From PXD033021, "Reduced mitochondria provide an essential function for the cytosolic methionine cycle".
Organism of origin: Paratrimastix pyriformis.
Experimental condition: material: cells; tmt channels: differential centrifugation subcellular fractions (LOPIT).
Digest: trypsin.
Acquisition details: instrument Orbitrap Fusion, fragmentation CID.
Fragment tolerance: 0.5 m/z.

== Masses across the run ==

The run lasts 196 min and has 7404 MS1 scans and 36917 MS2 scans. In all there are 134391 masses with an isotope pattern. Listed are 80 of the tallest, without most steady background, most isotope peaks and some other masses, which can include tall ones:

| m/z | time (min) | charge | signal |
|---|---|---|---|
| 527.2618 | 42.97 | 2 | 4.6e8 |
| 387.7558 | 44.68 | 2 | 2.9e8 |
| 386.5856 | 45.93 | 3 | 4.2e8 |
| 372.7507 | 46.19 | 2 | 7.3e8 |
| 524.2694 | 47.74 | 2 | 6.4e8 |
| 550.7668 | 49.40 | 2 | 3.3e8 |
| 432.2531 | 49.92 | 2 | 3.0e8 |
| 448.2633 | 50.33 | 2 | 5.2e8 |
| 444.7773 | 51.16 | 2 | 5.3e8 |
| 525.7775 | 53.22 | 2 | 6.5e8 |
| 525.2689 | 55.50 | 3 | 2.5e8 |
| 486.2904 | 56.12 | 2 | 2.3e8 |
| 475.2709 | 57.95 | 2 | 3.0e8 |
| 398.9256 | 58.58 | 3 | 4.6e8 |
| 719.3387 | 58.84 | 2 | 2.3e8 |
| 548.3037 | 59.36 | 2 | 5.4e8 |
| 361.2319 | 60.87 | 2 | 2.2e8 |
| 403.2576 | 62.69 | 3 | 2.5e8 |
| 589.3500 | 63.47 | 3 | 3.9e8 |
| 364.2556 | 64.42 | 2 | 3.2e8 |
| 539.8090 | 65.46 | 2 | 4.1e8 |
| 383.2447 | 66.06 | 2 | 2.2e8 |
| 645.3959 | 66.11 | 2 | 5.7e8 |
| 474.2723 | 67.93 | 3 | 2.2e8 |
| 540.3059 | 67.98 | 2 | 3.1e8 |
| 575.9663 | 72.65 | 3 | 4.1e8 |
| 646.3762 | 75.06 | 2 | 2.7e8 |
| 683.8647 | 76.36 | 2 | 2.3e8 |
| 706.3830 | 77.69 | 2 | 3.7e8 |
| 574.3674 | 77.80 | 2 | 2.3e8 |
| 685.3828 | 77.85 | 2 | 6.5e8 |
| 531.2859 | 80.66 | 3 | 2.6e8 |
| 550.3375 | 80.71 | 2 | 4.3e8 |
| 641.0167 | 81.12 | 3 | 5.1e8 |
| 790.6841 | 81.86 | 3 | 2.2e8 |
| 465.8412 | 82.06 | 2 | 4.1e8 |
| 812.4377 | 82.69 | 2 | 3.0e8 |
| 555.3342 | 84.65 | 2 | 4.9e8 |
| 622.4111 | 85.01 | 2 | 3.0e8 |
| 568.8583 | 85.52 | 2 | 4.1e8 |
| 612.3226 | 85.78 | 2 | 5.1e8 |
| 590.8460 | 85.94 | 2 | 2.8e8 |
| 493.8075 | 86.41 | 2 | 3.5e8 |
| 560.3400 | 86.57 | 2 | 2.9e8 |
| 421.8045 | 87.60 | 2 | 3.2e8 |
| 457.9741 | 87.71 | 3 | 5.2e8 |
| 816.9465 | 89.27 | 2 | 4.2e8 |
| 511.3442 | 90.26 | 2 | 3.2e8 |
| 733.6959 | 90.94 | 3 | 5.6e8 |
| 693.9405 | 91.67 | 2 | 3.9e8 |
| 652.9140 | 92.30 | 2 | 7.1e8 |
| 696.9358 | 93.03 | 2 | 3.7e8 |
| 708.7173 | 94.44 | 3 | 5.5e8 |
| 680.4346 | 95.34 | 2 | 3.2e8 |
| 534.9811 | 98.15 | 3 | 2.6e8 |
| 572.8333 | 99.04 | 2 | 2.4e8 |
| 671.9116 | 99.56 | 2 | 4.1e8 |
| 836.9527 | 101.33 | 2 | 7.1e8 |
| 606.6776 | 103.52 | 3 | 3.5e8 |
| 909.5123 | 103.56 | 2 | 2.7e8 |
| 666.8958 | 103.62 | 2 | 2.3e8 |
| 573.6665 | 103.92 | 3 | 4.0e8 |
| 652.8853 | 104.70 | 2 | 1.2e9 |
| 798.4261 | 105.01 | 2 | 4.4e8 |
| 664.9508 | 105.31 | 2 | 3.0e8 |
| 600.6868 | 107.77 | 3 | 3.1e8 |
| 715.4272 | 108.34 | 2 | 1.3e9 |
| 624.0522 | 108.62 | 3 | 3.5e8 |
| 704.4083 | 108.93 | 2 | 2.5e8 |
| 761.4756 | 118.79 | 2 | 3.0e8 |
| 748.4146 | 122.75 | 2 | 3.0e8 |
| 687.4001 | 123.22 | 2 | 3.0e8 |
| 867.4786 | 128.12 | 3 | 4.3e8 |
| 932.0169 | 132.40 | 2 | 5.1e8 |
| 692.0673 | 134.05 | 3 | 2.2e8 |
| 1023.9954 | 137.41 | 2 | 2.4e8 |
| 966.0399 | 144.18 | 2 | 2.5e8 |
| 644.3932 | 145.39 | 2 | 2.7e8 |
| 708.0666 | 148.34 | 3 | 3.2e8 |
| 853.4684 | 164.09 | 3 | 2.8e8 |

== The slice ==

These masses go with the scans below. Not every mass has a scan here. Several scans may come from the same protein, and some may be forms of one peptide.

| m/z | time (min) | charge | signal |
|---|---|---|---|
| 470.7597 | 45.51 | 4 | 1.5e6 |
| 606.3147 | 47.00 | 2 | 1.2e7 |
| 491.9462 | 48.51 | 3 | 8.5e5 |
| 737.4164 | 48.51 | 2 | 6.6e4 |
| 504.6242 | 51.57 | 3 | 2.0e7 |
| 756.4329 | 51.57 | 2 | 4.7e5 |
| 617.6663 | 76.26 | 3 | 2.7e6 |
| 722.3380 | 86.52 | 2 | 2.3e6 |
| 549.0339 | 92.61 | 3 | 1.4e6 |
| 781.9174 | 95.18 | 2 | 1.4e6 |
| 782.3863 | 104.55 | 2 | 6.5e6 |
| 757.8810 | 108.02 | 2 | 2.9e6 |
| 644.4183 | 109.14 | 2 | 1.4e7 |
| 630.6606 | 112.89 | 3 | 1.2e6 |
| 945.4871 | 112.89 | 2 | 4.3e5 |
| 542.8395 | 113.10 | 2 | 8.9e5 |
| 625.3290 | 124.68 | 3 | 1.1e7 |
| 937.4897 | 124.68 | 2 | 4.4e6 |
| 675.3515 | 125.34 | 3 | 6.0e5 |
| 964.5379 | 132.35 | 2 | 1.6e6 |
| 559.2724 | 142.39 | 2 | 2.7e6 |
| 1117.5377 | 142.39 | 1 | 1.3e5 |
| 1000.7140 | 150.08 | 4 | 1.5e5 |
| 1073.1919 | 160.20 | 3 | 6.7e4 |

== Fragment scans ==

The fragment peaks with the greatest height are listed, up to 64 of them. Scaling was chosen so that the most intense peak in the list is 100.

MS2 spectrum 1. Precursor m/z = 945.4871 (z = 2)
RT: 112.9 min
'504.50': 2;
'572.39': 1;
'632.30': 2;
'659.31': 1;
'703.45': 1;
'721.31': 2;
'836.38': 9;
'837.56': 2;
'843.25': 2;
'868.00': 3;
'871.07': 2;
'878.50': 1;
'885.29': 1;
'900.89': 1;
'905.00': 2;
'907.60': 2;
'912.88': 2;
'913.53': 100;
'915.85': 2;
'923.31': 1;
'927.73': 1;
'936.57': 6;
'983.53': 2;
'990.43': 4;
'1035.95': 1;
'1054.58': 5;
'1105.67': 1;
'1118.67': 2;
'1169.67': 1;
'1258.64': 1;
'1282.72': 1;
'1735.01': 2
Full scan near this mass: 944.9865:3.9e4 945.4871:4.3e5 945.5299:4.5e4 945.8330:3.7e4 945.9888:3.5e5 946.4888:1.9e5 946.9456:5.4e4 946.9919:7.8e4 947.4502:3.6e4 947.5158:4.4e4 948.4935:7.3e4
Fragment ions:
y2 504.50
b5 836.38
b5 iso1 837.56
prec-H2O²⁺ 936.57
b6 983.53
y7 1054.58
b9 1258.64
Proposed peptide: (+229.16)-AC(+57.02)FLDFGM(+15.99)AQQK(+229.16) (99%)

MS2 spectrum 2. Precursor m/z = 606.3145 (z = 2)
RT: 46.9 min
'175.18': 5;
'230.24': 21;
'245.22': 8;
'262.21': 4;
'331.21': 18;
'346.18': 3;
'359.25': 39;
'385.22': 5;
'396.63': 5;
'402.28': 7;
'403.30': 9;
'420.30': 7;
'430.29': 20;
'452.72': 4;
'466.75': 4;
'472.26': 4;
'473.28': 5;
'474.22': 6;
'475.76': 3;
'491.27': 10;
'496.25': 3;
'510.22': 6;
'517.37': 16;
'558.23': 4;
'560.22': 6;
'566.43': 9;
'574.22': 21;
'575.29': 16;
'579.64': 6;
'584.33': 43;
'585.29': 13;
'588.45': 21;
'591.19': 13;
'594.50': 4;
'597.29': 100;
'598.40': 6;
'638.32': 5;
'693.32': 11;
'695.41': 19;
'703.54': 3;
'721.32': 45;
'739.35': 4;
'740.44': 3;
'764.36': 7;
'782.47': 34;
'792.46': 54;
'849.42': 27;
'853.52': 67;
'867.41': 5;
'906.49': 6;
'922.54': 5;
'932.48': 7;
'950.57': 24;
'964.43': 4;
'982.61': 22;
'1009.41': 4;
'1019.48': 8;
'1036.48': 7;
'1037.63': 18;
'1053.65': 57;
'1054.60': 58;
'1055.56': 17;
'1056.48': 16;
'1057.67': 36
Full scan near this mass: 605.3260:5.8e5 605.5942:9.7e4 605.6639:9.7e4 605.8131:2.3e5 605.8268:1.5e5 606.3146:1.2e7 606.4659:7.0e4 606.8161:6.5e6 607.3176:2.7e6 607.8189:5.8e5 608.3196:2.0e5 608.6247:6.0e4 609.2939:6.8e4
Fragment ions:
y1 175.18
y2-NH3 245.22
y2 262.21
a1 331.21
y3-NH3 346.18
b1 359.25
y4-NH3 403.30
y4 420.30
b2 430.29
y5-H2O 473.28
y5-NH3 474.22
y5 491.27
b3 517.37
b4 574.22
prec-H2O²⁺ 597.29
y6 638.32
y7 695.41
b5-H2O 703.54
b5 721.32
y8 782.47
b6 792.46
b7 849.42
y9 853.52
a8 922.54
b8-H2O 932.48
b8 950.57
b9-H2O 1019.48
b9 1037.63
Proposed peptide: (+229.16)-EASGFAGTSR (99%)

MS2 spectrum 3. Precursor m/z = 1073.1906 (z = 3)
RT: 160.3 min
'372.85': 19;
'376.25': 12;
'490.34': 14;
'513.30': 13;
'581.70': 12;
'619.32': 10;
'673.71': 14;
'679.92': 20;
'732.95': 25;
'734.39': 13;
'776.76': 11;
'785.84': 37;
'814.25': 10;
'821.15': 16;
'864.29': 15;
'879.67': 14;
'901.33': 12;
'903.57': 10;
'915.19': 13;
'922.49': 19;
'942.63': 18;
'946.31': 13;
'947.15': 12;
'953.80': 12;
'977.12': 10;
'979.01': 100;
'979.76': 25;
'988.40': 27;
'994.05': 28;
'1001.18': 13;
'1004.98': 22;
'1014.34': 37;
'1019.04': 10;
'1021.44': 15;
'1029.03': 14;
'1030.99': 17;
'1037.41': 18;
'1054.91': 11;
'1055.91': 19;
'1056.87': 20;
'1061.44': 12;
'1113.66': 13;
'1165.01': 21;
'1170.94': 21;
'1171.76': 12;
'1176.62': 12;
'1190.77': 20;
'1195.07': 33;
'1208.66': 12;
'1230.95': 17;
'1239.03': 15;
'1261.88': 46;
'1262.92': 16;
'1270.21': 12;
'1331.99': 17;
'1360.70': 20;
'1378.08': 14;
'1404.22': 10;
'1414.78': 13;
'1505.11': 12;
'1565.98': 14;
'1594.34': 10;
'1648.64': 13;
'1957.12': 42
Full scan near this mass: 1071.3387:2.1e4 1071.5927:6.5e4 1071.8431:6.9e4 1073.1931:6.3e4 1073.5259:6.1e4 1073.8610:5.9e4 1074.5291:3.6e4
Fragment ions:
b10²⁺ 679.92
b4 734.39
b12²⁺ or b19³⁺ 785.84
y7 864.29
b15²⁺ 942.63
y17²⁺ 979.01
y18²⁺ 1014.34
b17-H2O²⁺ 1054.91
b8 1190.77
b9 1261.88
b9 iso1 1262.92
y17 1957.12
Proposed peptide: (+229.16)-LLYDHTAFAPPDSPEELVEMLNDTDR (90%)

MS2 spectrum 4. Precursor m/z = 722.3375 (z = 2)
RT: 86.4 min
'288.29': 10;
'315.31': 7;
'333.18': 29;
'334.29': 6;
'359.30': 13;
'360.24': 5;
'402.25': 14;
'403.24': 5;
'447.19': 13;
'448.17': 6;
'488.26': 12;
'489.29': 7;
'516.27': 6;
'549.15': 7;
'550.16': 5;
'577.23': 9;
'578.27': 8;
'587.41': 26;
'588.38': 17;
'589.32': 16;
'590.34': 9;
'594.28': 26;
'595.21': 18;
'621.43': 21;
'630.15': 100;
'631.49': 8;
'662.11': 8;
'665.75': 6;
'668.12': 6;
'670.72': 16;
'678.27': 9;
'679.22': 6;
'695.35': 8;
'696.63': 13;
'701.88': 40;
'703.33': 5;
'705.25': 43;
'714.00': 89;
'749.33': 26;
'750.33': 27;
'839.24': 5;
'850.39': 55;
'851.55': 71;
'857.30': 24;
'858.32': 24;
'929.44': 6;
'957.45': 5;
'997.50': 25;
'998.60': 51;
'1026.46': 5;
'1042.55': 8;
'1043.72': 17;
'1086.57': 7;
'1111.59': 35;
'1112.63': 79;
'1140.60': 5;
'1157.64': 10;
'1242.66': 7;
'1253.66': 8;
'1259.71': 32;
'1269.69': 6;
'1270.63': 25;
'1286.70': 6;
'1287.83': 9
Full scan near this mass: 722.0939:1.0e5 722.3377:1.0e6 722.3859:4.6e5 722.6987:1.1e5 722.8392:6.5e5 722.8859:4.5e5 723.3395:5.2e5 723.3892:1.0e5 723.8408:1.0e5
Fragment ions:
y2 288.29
b3 333.18
y3 359.30
b4 447.19
y4 488.26
b5-NH3 577.23
y5 589.32
b5 594.28
y10²⁺ 630.15
b6-NH3 678.27
b6 695.35
y6 749.33
y7 850.39
y8 997.50
y9 1111.59
b11 1269.69
Proposed peptide: NAFNFTC(+57.02)TEAIR (99%)

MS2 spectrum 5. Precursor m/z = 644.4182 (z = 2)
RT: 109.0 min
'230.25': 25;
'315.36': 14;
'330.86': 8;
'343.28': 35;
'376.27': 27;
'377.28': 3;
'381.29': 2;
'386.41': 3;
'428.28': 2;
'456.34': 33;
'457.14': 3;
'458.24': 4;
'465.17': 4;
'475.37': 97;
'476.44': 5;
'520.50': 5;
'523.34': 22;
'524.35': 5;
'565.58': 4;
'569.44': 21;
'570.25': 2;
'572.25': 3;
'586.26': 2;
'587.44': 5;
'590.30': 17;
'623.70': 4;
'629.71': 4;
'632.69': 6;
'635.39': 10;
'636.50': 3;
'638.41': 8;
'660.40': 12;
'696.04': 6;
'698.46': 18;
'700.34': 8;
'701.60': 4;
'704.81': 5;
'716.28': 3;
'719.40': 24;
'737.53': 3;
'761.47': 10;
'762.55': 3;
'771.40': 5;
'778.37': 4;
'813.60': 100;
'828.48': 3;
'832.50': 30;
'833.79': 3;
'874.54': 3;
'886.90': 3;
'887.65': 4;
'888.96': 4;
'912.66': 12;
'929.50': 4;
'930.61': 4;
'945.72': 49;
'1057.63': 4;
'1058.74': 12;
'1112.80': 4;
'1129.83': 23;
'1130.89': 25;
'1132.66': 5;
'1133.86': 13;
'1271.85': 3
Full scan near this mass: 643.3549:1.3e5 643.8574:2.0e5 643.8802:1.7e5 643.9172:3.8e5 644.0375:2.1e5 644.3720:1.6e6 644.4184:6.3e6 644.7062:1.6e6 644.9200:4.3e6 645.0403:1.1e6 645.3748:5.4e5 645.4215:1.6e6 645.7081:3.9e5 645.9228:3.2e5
Fragment ions:
a1 315.36
b1 343.28
y1 376.27
y1 iso1 377.28
a2 428.28
b2 456.34
y2-NH3 458.24
y2 475.37
y2 iso1 476.44
b3 569.44
b3 iso1 570.25
y3 590.30
prec-H2O²⁺ 635.39
b4 698.46
y4 719.40
b5 813.60
y5 832.50
b6 912.66
y6 945.72
Proposed peptide: (+229.16)-ILLEDVK(+229.16) (99%)

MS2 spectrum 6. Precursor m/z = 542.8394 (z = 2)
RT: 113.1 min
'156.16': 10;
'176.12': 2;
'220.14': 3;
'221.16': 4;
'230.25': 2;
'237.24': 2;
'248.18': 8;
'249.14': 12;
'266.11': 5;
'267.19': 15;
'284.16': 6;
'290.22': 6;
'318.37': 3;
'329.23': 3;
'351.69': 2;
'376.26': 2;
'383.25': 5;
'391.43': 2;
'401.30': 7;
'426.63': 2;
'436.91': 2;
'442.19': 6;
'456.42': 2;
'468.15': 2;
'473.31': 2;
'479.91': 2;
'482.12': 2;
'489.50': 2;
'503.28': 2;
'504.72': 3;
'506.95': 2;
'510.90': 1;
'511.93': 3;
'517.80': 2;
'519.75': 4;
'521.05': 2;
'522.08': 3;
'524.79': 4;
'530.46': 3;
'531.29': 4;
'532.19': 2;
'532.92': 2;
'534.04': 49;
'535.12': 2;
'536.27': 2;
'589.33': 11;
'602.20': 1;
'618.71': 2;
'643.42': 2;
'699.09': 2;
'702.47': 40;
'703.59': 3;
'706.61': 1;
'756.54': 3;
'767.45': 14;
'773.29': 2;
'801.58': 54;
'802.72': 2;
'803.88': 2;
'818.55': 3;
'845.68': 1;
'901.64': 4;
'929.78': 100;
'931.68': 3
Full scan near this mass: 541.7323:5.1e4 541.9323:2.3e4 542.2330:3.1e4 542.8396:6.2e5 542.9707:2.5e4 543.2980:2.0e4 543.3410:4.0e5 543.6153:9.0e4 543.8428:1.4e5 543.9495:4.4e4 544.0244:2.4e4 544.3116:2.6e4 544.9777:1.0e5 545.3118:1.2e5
Fragment ions:
y1 156.16
y4²⁺ 249.14
y2-H2O 266.11
y2-NH3 267.19
y2 284.16
b1 329.23
y3 383.25
b2 442.19
prec-H2O²⁺ 534.04
b3 589.33
b4 702.47
b4 iso1 703.59
y6 756.54
b5 801.58
b5 iso1 802.72
a6 901.64
b6 929.78
Proposed peptide: (+229.16)-VIFLVQH (99%)

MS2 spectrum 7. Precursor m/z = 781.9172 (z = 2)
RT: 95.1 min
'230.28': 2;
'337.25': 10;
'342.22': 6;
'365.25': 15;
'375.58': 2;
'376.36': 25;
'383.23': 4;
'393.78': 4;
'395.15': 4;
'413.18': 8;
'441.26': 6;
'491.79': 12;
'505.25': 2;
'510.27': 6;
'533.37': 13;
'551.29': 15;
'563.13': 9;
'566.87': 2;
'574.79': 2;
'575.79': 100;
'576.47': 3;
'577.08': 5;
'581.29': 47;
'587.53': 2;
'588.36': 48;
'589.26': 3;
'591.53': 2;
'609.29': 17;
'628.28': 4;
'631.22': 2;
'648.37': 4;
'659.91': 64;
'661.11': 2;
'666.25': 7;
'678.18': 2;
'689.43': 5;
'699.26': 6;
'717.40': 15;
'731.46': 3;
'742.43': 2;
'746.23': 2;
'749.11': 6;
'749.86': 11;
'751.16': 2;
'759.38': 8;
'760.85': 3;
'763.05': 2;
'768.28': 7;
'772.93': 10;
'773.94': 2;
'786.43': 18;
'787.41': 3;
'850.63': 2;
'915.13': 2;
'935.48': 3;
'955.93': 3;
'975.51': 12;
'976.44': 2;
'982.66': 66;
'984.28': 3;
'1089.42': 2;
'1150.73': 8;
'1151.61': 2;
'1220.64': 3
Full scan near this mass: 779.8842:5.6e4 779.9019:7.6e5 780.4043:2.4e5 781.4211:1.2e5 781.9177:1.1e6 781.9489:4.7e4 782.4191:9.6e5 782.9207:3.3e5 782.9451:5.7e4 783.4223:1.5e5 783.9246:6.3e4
Fragment ions:
b3 342.22
y1 376.36
b4-H2O 395.15
b4 413.18
y7²⁺ 491.79
b5 510.27
y9²⁺ 575.79
b6 581.29
y3 588.36
y3 iso1 589.26
y11²⁺ 659.91
y4 689.43
y12²⁺ 717.40
b8-H2O 759.38
prec-H2O²⁺ 772.93
y5 786.43
y5 iso1 787.41
b10 975.51
b10 iso1 976.44
y7 982.66
y9 1150.73
y9 iso1 1151.61
Proposed peptide: (+42.01)-SDPAPAPVPTPDK(+229.16) (99%)

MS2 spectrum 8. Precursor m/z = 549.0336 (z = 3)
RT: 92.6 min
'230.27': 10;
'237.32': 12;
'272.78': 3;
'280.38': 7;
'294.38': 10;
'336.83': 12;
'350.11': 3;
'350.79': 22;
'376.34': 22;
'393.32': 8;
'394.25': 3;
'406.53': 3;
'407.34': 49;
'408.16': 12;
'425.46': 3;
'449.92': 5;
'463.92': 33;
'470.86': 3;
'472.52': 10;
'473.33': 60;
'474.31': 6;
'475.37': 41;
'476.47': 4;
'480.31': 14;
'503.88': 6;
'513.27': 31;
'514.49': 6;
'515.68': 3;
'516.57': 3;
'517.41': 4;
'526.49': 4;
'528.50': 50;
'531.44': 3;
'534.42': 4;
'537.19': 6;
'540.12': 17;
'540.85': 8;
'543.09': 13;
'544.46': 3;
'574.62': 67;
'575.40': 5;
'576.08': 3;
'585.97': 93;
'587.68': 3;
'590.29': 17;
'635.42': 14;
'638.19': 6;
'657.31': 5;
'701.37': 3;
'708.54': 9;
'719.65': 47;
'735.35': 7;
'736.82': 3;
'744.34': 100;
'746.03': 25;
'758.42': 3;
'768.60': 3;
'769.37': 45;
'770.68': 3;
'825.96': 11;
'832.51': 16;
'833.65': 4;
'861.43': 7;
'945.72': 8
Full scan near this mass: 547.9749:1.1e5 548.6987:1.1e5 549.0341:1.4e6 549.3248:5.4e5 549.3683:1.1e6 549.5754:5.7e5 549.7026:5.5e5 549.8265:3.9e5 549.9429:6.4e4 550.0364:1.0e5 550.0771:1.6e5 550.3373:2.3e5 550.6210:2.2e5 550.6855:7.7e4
Relative to scan 5, the neutral mass is about 357.26 Da heavier. The peaks in common include that scan's y1, y2, y3, y5 and y6.
Fragment ions:
b1²⁺ 294.38
b2²⁺ 350.79
y1 376.34
b3²⁺ 407.34
b4²⁺ 463.92
y6²⁺ 473.33
y2 475.37
y2 iso1 476.47
b5²⁺ 528.50
prec-H2O³⁺ 543.09
b6²⁺ 585.97
y3 590.29
b7²⁺ 635.42
y5 832.51
y5 iso1 833.65
y6 945.72
Proposed peptide: (+229.16)-K(+229.16)ILLEDVK(+229.16) (99%)

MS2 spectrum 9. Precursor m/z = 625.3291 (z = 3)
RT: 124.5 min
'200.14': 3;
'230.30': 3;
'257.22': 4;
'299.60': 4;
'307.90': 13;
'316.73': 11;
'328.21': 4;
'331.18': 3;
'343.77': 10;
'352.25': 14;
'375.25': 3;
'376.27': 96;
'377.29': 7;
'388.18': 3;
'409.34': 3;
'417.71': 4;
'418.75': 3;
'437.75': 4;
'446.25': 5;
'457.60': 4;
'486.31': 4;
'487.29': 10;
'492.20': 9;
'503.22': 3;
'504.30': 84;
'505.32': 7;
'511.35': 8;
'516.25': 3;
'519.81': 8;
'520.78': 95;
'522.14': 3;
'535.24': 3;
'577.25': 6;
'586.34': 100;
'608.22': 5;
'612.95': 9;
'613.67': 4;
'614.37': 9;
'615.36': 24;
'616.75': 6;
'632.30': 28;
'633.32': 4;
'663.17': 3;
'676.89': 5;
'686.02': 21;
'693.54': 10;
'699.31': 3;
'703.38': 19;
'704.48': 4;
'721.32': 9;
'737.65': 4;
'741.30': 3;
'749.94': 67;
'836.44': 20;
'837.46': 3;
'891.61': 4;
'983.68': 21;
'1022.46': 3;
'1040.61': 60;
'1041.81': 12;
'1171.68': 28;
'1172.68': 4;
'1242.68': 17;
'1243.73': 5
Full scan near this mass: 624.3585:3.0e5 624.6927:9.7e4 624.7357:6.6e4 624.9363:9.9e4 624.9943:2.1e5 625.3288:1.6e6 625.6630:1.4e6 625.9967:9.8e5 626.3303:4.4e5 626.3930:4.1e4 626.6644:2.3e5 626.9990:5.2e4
Compared with scan 1, this peptide measures about 15.99 Da lighter. Shared peaks include that scan's b5, b6 and y2. Shifted by that mass: that scan's b9 to 1242.68.
Fragment ions:
y3²⁺ 316.73
y4²⁺ 352.25
y1 376.27
y1 iso1 377.29
y5²⁺ 417.71
y6²⁺ 446.25
y2-H2O 486.31
y2-NH3 487.29
b6²⁺ 492.20
y2 504.30
y2 iso1 505.32
y7²⁺ 519.81
b7²⁺ 520.78
b8²⁺ 586.34
b3 608.22
b9-H2O²⁺ 612.95
y3-H2O 614.37
y3-NH3 615.36
y3 632.30
y3 iso1 633.32
b10-H2O²⁺ 676.89
b10²⁺ 686.02
a4 693.54
y4 703.38
y4 iso1 704.48
b4 721.32
b11²⁺ 749.94
b5 836.44
b5 iso1 837.46
y6 891.61
b6 983.68
b7-H2O 1022.46
b7 1040.61
b8 1171.68
b8 iso1 1172.68
b9 1242.68
b9 iso1 1243.73
Proposed peptide: (+229.16)-AC(+57.02)FLDFGMAQQK(+229.16) (99%)

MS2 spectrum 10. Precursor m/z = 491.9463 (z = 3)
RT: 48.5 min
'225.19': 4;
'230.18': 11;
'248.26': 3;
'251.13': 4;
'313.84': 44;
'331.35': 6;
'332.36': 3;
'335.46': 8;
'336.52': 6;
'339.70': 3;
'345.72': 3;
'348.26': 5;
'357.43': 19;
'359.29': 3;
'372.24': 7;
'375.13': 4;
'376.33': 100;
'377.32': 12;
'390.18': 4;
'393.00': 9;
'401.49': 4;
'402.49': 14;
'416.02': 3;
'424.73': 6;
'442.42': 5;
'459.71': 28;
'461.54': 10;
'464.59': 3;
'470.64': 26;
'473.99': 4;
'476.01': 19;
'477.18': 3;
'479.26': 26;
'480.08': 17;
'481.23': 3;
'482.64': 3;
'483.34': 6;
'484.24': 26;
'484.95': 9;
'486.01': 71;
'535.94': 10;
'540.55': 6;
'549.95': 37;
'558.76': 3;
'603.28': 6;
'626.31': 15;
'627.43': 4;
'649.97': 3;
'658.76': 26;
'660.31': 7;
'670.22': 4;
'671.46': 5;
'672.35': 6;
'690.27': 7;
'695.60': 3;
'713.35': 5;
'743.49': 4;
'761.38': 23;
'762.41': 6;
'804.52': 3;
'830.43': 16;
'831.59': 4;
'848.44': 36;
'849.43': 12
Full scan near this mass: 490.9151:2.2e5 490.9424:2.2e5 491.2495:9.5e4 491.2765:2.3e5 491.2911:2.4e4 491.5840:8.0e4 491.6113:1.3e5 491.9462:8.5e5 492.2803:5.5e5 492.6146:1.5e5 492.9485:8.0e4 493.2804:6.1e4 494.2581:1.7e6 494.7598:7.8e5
Fragment ions:
y3²⁺ 313.84
y4²⁺ 357.43
y1 376.33
y1 iso1 377.32
b1 390.18
y5²⁺ 393.00
b8-H2O²⁺ or y8-H2O²⁺ 484.24
prec-H2O³⁺ 486.01
b9²⁺ 549.95
b4 603.28
y3 626.31
y3 iso1 627.43
b5 690.27
y4 713.35
b6 761.38
b6 iso1 762.41
b7-H2O 830.43
b7-H2O iso1 831.59
b7 848.44
b7 iso1 849.43
Proposed peptide: (+229.16)-C(+57.02)VGGSASHLK(+229.16) (99%)

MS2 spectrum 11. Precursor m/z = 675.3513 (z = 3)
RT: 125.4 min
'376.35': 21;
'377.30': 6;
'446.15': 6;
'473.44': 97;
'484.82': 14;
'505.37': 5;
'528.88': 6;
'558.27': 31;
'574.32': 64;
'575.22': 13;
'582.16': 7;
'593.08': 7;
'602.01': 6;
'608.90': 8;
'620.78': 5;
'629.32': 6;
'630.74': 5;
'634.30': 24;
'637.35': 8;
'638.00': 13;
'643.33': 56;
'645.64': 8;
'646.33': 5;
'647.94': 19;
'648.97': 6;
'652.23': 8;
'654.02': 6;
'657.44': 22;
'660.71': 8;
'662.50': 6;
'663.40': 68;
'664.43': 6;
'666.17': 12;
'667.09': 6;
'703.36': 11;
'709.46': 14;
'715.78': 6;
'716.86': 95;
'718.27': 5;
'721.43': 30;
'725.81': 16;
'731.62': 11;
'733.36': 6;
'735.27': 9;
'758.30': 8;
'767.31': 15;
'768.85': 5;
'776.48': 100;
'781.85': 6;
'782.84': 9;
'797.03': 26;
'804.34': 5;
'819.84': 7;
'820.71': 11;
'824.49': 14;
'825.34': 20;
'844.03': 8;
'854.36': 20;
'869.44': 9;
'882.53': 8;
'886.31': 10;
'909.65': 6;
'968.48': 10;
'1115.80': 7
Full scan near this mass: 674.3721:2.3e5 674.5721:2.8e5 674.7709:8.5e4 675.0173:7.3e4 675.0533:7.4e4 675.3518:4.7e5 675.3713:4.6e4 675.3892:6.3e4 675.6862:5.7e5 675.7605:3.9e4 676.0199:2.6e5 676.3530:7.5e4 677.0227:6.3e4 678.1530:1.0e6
Fragment ions:
y1 376.35
y2 473.44
b6²⁺ 484.82
y7²⁺ 528.88
b7²⁺ 558.27
y3 574.32
y3 iso1 575.22
b8²⁺ 602.01
b9-H2O²⁺ 643.33
y4-H2O 703.36
b10-H2O²⁺ 716.86
y4 721.43
b10²⁺ 725.81
b11²⁺ 776.48
y12²⁺ 824.49
b12²⁺ 825.34
b5 869.44
y6 909.65
b6 968.48
Proposed peptide: (+229.16)-FC(+57.02)FANVM(+15.99)STFTPK(+229.16) (99%)

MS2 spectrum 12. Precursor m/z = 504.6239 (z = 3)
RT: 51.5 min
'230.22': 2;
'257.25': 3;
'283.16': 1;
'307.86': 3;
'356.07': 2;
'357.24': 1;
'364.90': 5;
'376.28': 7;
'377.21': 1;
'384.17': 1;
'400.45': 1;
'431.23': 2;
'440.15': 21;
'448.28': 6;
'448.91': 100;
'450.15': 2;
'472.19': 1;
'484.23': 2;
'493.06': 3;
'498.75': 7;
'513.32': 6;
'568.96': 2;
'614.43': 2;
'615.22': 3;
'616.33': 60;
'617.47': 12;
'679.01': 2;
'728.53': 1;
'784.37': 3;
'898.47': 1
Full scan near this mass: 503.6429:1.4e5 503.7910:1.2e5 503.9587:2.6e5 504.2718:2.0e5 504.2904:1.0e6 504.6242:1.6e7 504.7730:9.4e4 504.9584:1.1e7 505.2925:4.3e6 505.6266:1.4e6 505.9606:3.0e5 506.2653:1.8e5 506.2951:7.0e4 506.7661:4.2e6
Fragment ions:
y2²⁺ 257.25
y3²⁺ 307.86
y4²⁺ 364.90
y1 376.28
y1 iso1 377.21
y6-NH3²⁺ or y6-H2O²⁺ 440.15
y6²⁺ 448.91
prec-H2O³⁺ 498.75
y2 513.32
b4 616.33
b4 iso1 617.47
b6 784.37
b7 898.47
Proposed peptide: (+229.16)-GTIDPANTHK(+229.16) (99%)

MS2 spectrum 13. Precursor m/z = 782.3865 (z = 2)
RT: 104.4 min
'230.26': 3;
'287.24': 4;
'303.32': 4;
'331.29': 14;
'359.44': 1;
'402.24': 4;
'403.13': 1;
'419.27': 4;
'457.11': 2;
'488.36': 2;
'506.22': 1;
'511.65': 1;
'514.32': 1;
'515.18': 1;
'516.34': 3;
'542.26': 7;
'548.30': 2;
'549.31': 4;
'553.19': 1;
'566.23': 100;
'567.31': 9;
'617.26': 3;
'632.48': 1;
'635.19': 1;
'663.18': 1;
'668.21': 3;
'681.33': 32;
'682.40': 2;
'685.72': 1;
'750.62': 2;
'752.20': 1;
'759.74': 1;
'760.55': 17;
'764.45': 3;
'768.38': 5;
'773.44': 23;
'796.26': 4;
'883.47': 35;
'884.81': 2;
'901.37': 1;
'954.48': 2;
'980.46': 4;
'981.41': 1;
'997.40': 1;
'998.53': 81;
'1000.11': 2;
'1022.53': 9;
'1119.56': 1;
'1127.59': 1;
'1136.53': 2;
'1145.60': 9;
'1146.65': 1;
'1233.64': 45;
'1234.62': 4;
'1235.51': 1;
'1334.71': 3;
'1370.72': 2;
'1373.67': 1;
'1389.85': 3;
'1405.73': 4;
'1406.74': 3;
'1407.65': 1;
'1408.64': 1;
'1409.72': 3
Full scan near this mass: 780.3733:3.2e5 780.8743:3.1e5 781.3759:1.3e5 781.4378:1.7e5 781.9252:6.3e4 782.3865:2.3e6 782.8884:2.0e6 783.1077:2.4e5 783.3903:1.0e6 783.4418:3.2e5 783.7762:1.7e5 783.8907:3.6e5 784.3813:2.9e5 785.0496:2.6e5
Fragment ions:
a1 303.32
b1 331.29
y3-NH3 402.24
y3-NH3 iso1 403.13
y3 419.27
b3 542.26
y4-H2O 548.30
y4-NH3 549.31
y4 566.23
y4 iso1 567.31
y10²⁺ 617.26
y5 681.33
y5 iso1 682.40
b5 768.38
prec-H2O²⁺ 773.44
y6 796.26
b6 883.47
b7-H2O 980.46
b7 998.53
y8 1022.53
b8 1145.60
b8 iso1 1146.65
y10 1233.64
y10 iso1 1234.62
b10 1389.85
Proposed peptide: (+229.16)-TPNPEDDFPFR (99%)

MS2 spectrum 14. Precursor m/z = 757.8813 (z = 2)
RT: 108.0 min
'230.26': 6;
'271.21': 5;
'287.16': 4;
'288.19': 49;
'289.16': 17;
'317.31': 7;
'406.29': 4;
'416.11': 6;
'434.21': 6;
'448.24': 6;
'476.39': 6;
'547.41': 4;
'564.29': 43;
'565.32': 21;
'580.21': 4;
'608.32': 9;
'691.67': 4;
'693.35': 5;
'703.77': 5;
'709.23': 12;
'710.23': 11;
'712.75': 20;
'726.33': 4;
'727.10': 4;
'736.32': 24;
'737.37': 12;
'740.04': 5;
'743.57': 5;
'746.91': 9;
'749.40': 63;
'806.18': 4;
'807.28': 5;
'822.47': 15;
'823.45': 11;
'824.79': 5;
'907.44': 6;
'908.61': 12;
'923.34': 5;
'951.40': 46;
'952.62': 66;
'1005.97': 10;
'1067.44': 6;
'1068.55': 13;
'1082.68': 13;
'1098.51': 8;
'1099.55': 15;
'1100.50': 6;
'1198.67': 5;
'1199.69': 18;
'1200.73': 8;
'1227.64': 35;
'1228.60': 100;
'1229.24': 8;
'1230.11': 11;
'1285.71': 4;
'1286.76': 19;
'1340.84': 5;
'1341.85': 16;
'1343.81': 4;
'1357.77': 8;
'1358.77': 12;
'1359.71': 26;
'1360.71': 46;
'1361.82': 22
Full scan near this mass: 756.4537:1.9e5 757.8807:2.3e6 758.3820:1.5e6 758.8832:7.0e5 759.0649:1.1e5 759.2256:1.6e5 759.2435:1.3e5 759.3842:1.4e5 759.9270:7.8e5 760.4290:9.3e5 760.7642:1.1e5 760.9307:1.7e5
Fragment ions:
y2-NH3 271.21
y2 288.19
b1 317.31
b2 448.24
y4-NH3 547.41
y4 564.29
y4 iso1 565.32
a3 580.21
b3 608.32
y5 693.35
b4 709.23
b5 822.47
y7 907.44
a6 923.34
b6 951.40
y8 1067.44
b7 1098.51
y9 1198.67
b8 1227.64
Proposed peptide: (+229.16)-SMC(+57.02)TLEFEIR (99%)

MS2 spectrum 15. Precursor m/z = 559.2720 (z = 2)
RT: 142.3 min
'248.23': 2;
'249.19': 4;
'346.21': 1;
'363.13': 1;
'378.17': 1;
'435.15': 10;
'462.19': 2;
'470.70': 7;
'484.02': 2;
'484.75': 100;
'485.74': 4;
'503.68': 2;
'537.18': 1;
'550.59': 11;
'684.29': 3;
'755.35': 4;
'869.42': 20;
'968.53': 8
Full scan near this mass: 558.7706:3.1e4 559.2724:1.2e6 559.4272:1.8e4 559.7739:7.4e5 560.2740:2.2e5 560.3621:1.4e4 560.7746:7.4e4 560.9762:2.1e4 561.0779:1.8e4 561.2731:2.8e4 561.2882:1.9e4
Fragment ions:
y2 249.19
y3 363.13
prec-H2O²⁺ 550.59
b3 684.29
b4 755.35
b5 869.42
b6 968.53
Proposed peptide: (+229.16)-FC(+57.02)FANVM (99%)

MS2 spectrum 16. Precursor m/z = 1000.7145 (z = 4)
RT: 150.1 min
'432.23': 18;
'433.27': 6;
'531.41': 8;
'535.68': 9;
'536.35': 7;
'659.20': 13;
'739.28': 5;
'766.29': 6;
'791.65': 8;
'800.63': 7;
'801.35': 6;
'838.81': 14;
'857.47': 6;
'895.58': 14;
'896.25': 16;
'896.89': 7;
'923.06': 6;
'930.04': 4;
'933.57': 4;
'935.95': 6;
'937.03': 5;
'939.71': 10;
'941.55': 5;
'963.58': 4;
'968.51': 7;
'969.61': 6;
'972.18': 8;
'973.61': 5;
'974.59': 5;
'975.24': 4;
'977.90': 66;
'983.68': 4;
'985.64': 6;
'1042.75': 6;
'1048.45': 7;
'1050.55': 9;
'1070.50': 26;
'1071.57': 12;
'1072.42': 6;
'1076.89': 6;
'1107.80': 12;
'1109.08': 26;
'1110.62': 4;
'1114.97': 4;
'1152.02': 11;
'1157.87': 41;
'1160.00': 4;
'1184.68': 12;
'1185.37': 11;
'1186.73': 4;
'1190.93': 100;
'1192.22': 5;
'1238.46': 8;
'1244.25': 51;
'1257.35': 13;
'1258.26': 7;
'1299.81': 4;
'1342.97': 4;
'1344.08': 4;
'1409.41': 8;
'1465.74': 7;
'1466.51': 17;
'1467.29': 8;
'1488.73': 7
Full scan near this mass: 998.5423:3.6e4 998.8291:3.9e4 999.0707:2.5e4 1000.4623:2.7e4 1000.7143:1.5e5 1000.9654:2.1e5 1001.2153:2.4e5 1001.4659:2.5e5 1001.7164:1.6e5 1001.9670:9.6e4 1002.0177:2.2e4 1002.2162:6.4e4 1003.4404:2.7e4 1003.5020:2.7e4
Fragment ions:
y3 432.23
y3 iso1 433.27
y4 531.41
y9²⁺ 535.68
y5 659.20
b18³⁺ 838.81
b13²⁺ 935.95
b21³⁺ 939.71
y8 973.61
b22³⁺ 977.90
b14²⁺ 985.64
y9 1070.50
y9 iso1 1071.57
b16²⁺ 1107.80
y10 1184.68
b18²⁺ 1257.35
b22²⁺ 1465.74
Proposed peptide: (+229.16)-LYDHLFMHEDPNEVEDWLGDMNPNSLQVC(+57.02)PR (99%)

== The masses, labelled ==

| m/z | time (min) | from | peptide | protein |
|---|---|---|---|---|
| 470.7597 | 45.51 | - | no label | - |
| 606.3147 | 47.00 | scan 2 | (+229.16)-EASGFAGTSR | Store-operated calcium entry-associated regulatory factor (A0ABQ8UUC9) |
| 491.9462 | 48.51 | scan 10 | (+229.16)-C(+57.02)VGGSASHLK(+229.16) | Store-operated calcium entry-associated regulatory factor (A0ABQ8UUC9) |
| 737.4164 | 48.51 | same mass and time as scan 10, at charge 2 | (+229.16)-C(+57.02)VGGSASHLK(+229.16) | Store-operated calcium entry-associated regulatory factor (A0ABQ8UUC9) |
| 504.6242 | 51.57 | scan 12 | (+229.16)-GTIDPANTHK(+229.16) | glutamine--tRNA ligase (A0ABQ8URK0) |
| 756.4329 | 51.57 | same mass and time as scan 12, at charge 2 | (+229.16)-GTIDPANTHK(+229.16) | glutamine--tRNA ligase (A0ABQ8URK0) |
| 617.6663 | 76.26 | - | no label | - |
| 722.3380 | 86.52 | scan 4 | NAFNFTC(+57.02)TEAIR | glutamine--tRNA ligase (A0ABQ8URK0) |
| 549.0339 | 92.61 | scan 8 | (+229.16)-K(+229.16)ILLEDVK(+229.16) | Store-operated calcium entry-associated regulatory factor (A0ABQ8UUC9) |
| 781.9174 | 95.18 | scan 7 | (+42.01)-SDPAPAPVPTPDK(+229.16) | glutamine--tRNA ligase (A0ABQ8URK0) |
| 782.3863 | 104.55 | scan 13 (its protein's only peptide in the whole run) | (+229.16)-TPNPEDDFPFR | CBM20 domain-containing protein (A0ABQ8URA9) (rests on one peptide) |
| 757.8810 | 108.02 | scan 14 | (+229.16)-SMC(+57.02)TLEFEIR | glutamine--tRNA ligase (A0ABQ8URK0) |
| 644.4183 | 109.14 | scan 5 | (+229.16)-ILLEDVK(+229.16) | Store-operated calcium entry-associated regulatory factor (A0ABQ8UUC9) |
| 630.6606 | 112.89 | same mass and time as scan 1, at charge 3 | (+229.16)-AC(+57.02)FLDFGM(+15.99)AQQK(+229.16) | glutamine--tRNA ligase (A0ABQ8URK0) |
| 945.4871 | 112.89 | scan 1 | (+229.16)-AC(+57.02)FLDFGM(+15.99)AQQK(+229.16) | glutamine--tRNA ligase (A0ABQ8URK0) |
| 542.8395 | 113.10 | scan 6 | (+229.16)-VIFLVQH | glutamine--tRNA ligase (A0ABQ8URK0) |
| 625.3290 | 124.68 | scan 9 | (+229.16)-AC(+57.02)FLDFGMAQQK(+229.16) | glutamine--tRNA ligase (A0ABQ8URK0) |
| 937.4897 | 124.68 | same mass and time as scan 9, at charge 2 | (+229.16)-AC(+57.02)FLDFGMAQQK(+229.16) | glutamine--tRNA ligase (A0ABQ8URK0) |
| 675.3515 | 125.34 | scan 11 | (+229.16)-FC(+57.02)FANVM(+15.99)STFTPK(+229.16) | Copii-coated vesicle protein (A0ABQ8UJE8) |
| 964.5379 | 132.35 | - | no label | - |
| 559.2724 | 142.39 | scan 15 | (+229.16)-FC(+57.02)FANVM | Copii-coated vesicle protein (A0ABQ8UJE8) |
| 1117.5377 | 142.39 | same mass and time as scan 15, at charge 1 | (+229.16)-FC(+57.02)FANVM | Copii-coated vesicle protein (A0ABQ8UJE8) |
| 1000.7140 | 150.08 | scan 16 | (+229.16)-LYDHLFMHEDPNEVEDWLGDMNPNSLQVC(+57.02)PR | glutamine--tRNA ligase (A0ABQ8URK0) |
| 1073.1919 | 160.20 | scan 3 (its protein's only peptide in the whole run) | (+229.16)-LLYDHTAFAPPDSPEELVEMLNDTDR | SDR family oxidoreductase (A0ABQ8UHW3) (rests on one peptide) |

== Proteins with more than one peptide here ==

- Scans 1, 4, 6, 7, 9, 12, 14 and 16: 7 peptides of glutamine--tRNA ligase (PAPYR_2615, A0ABQ8URK0). These scans cover residues 2-14, 260-271, 436-445, 481-487, 622-633, 643-652 and 672-702 of its 764 residues.
- Scans 2, 5, 8 and 10: 4 peptides of Store-operated calcium entry-associated regulatory factor (PAPYR_746, A0ABQ8UUC9). These scans cover residues 35-42, 65-74 and 335-344 of its 345 residues.
- Scans 11 and 15: 2 peptides of Copii-coated vesicle protein (PAPYR_4655, A0ABQ8UJE8). These scans cover residues 90-102 of its 196 residues.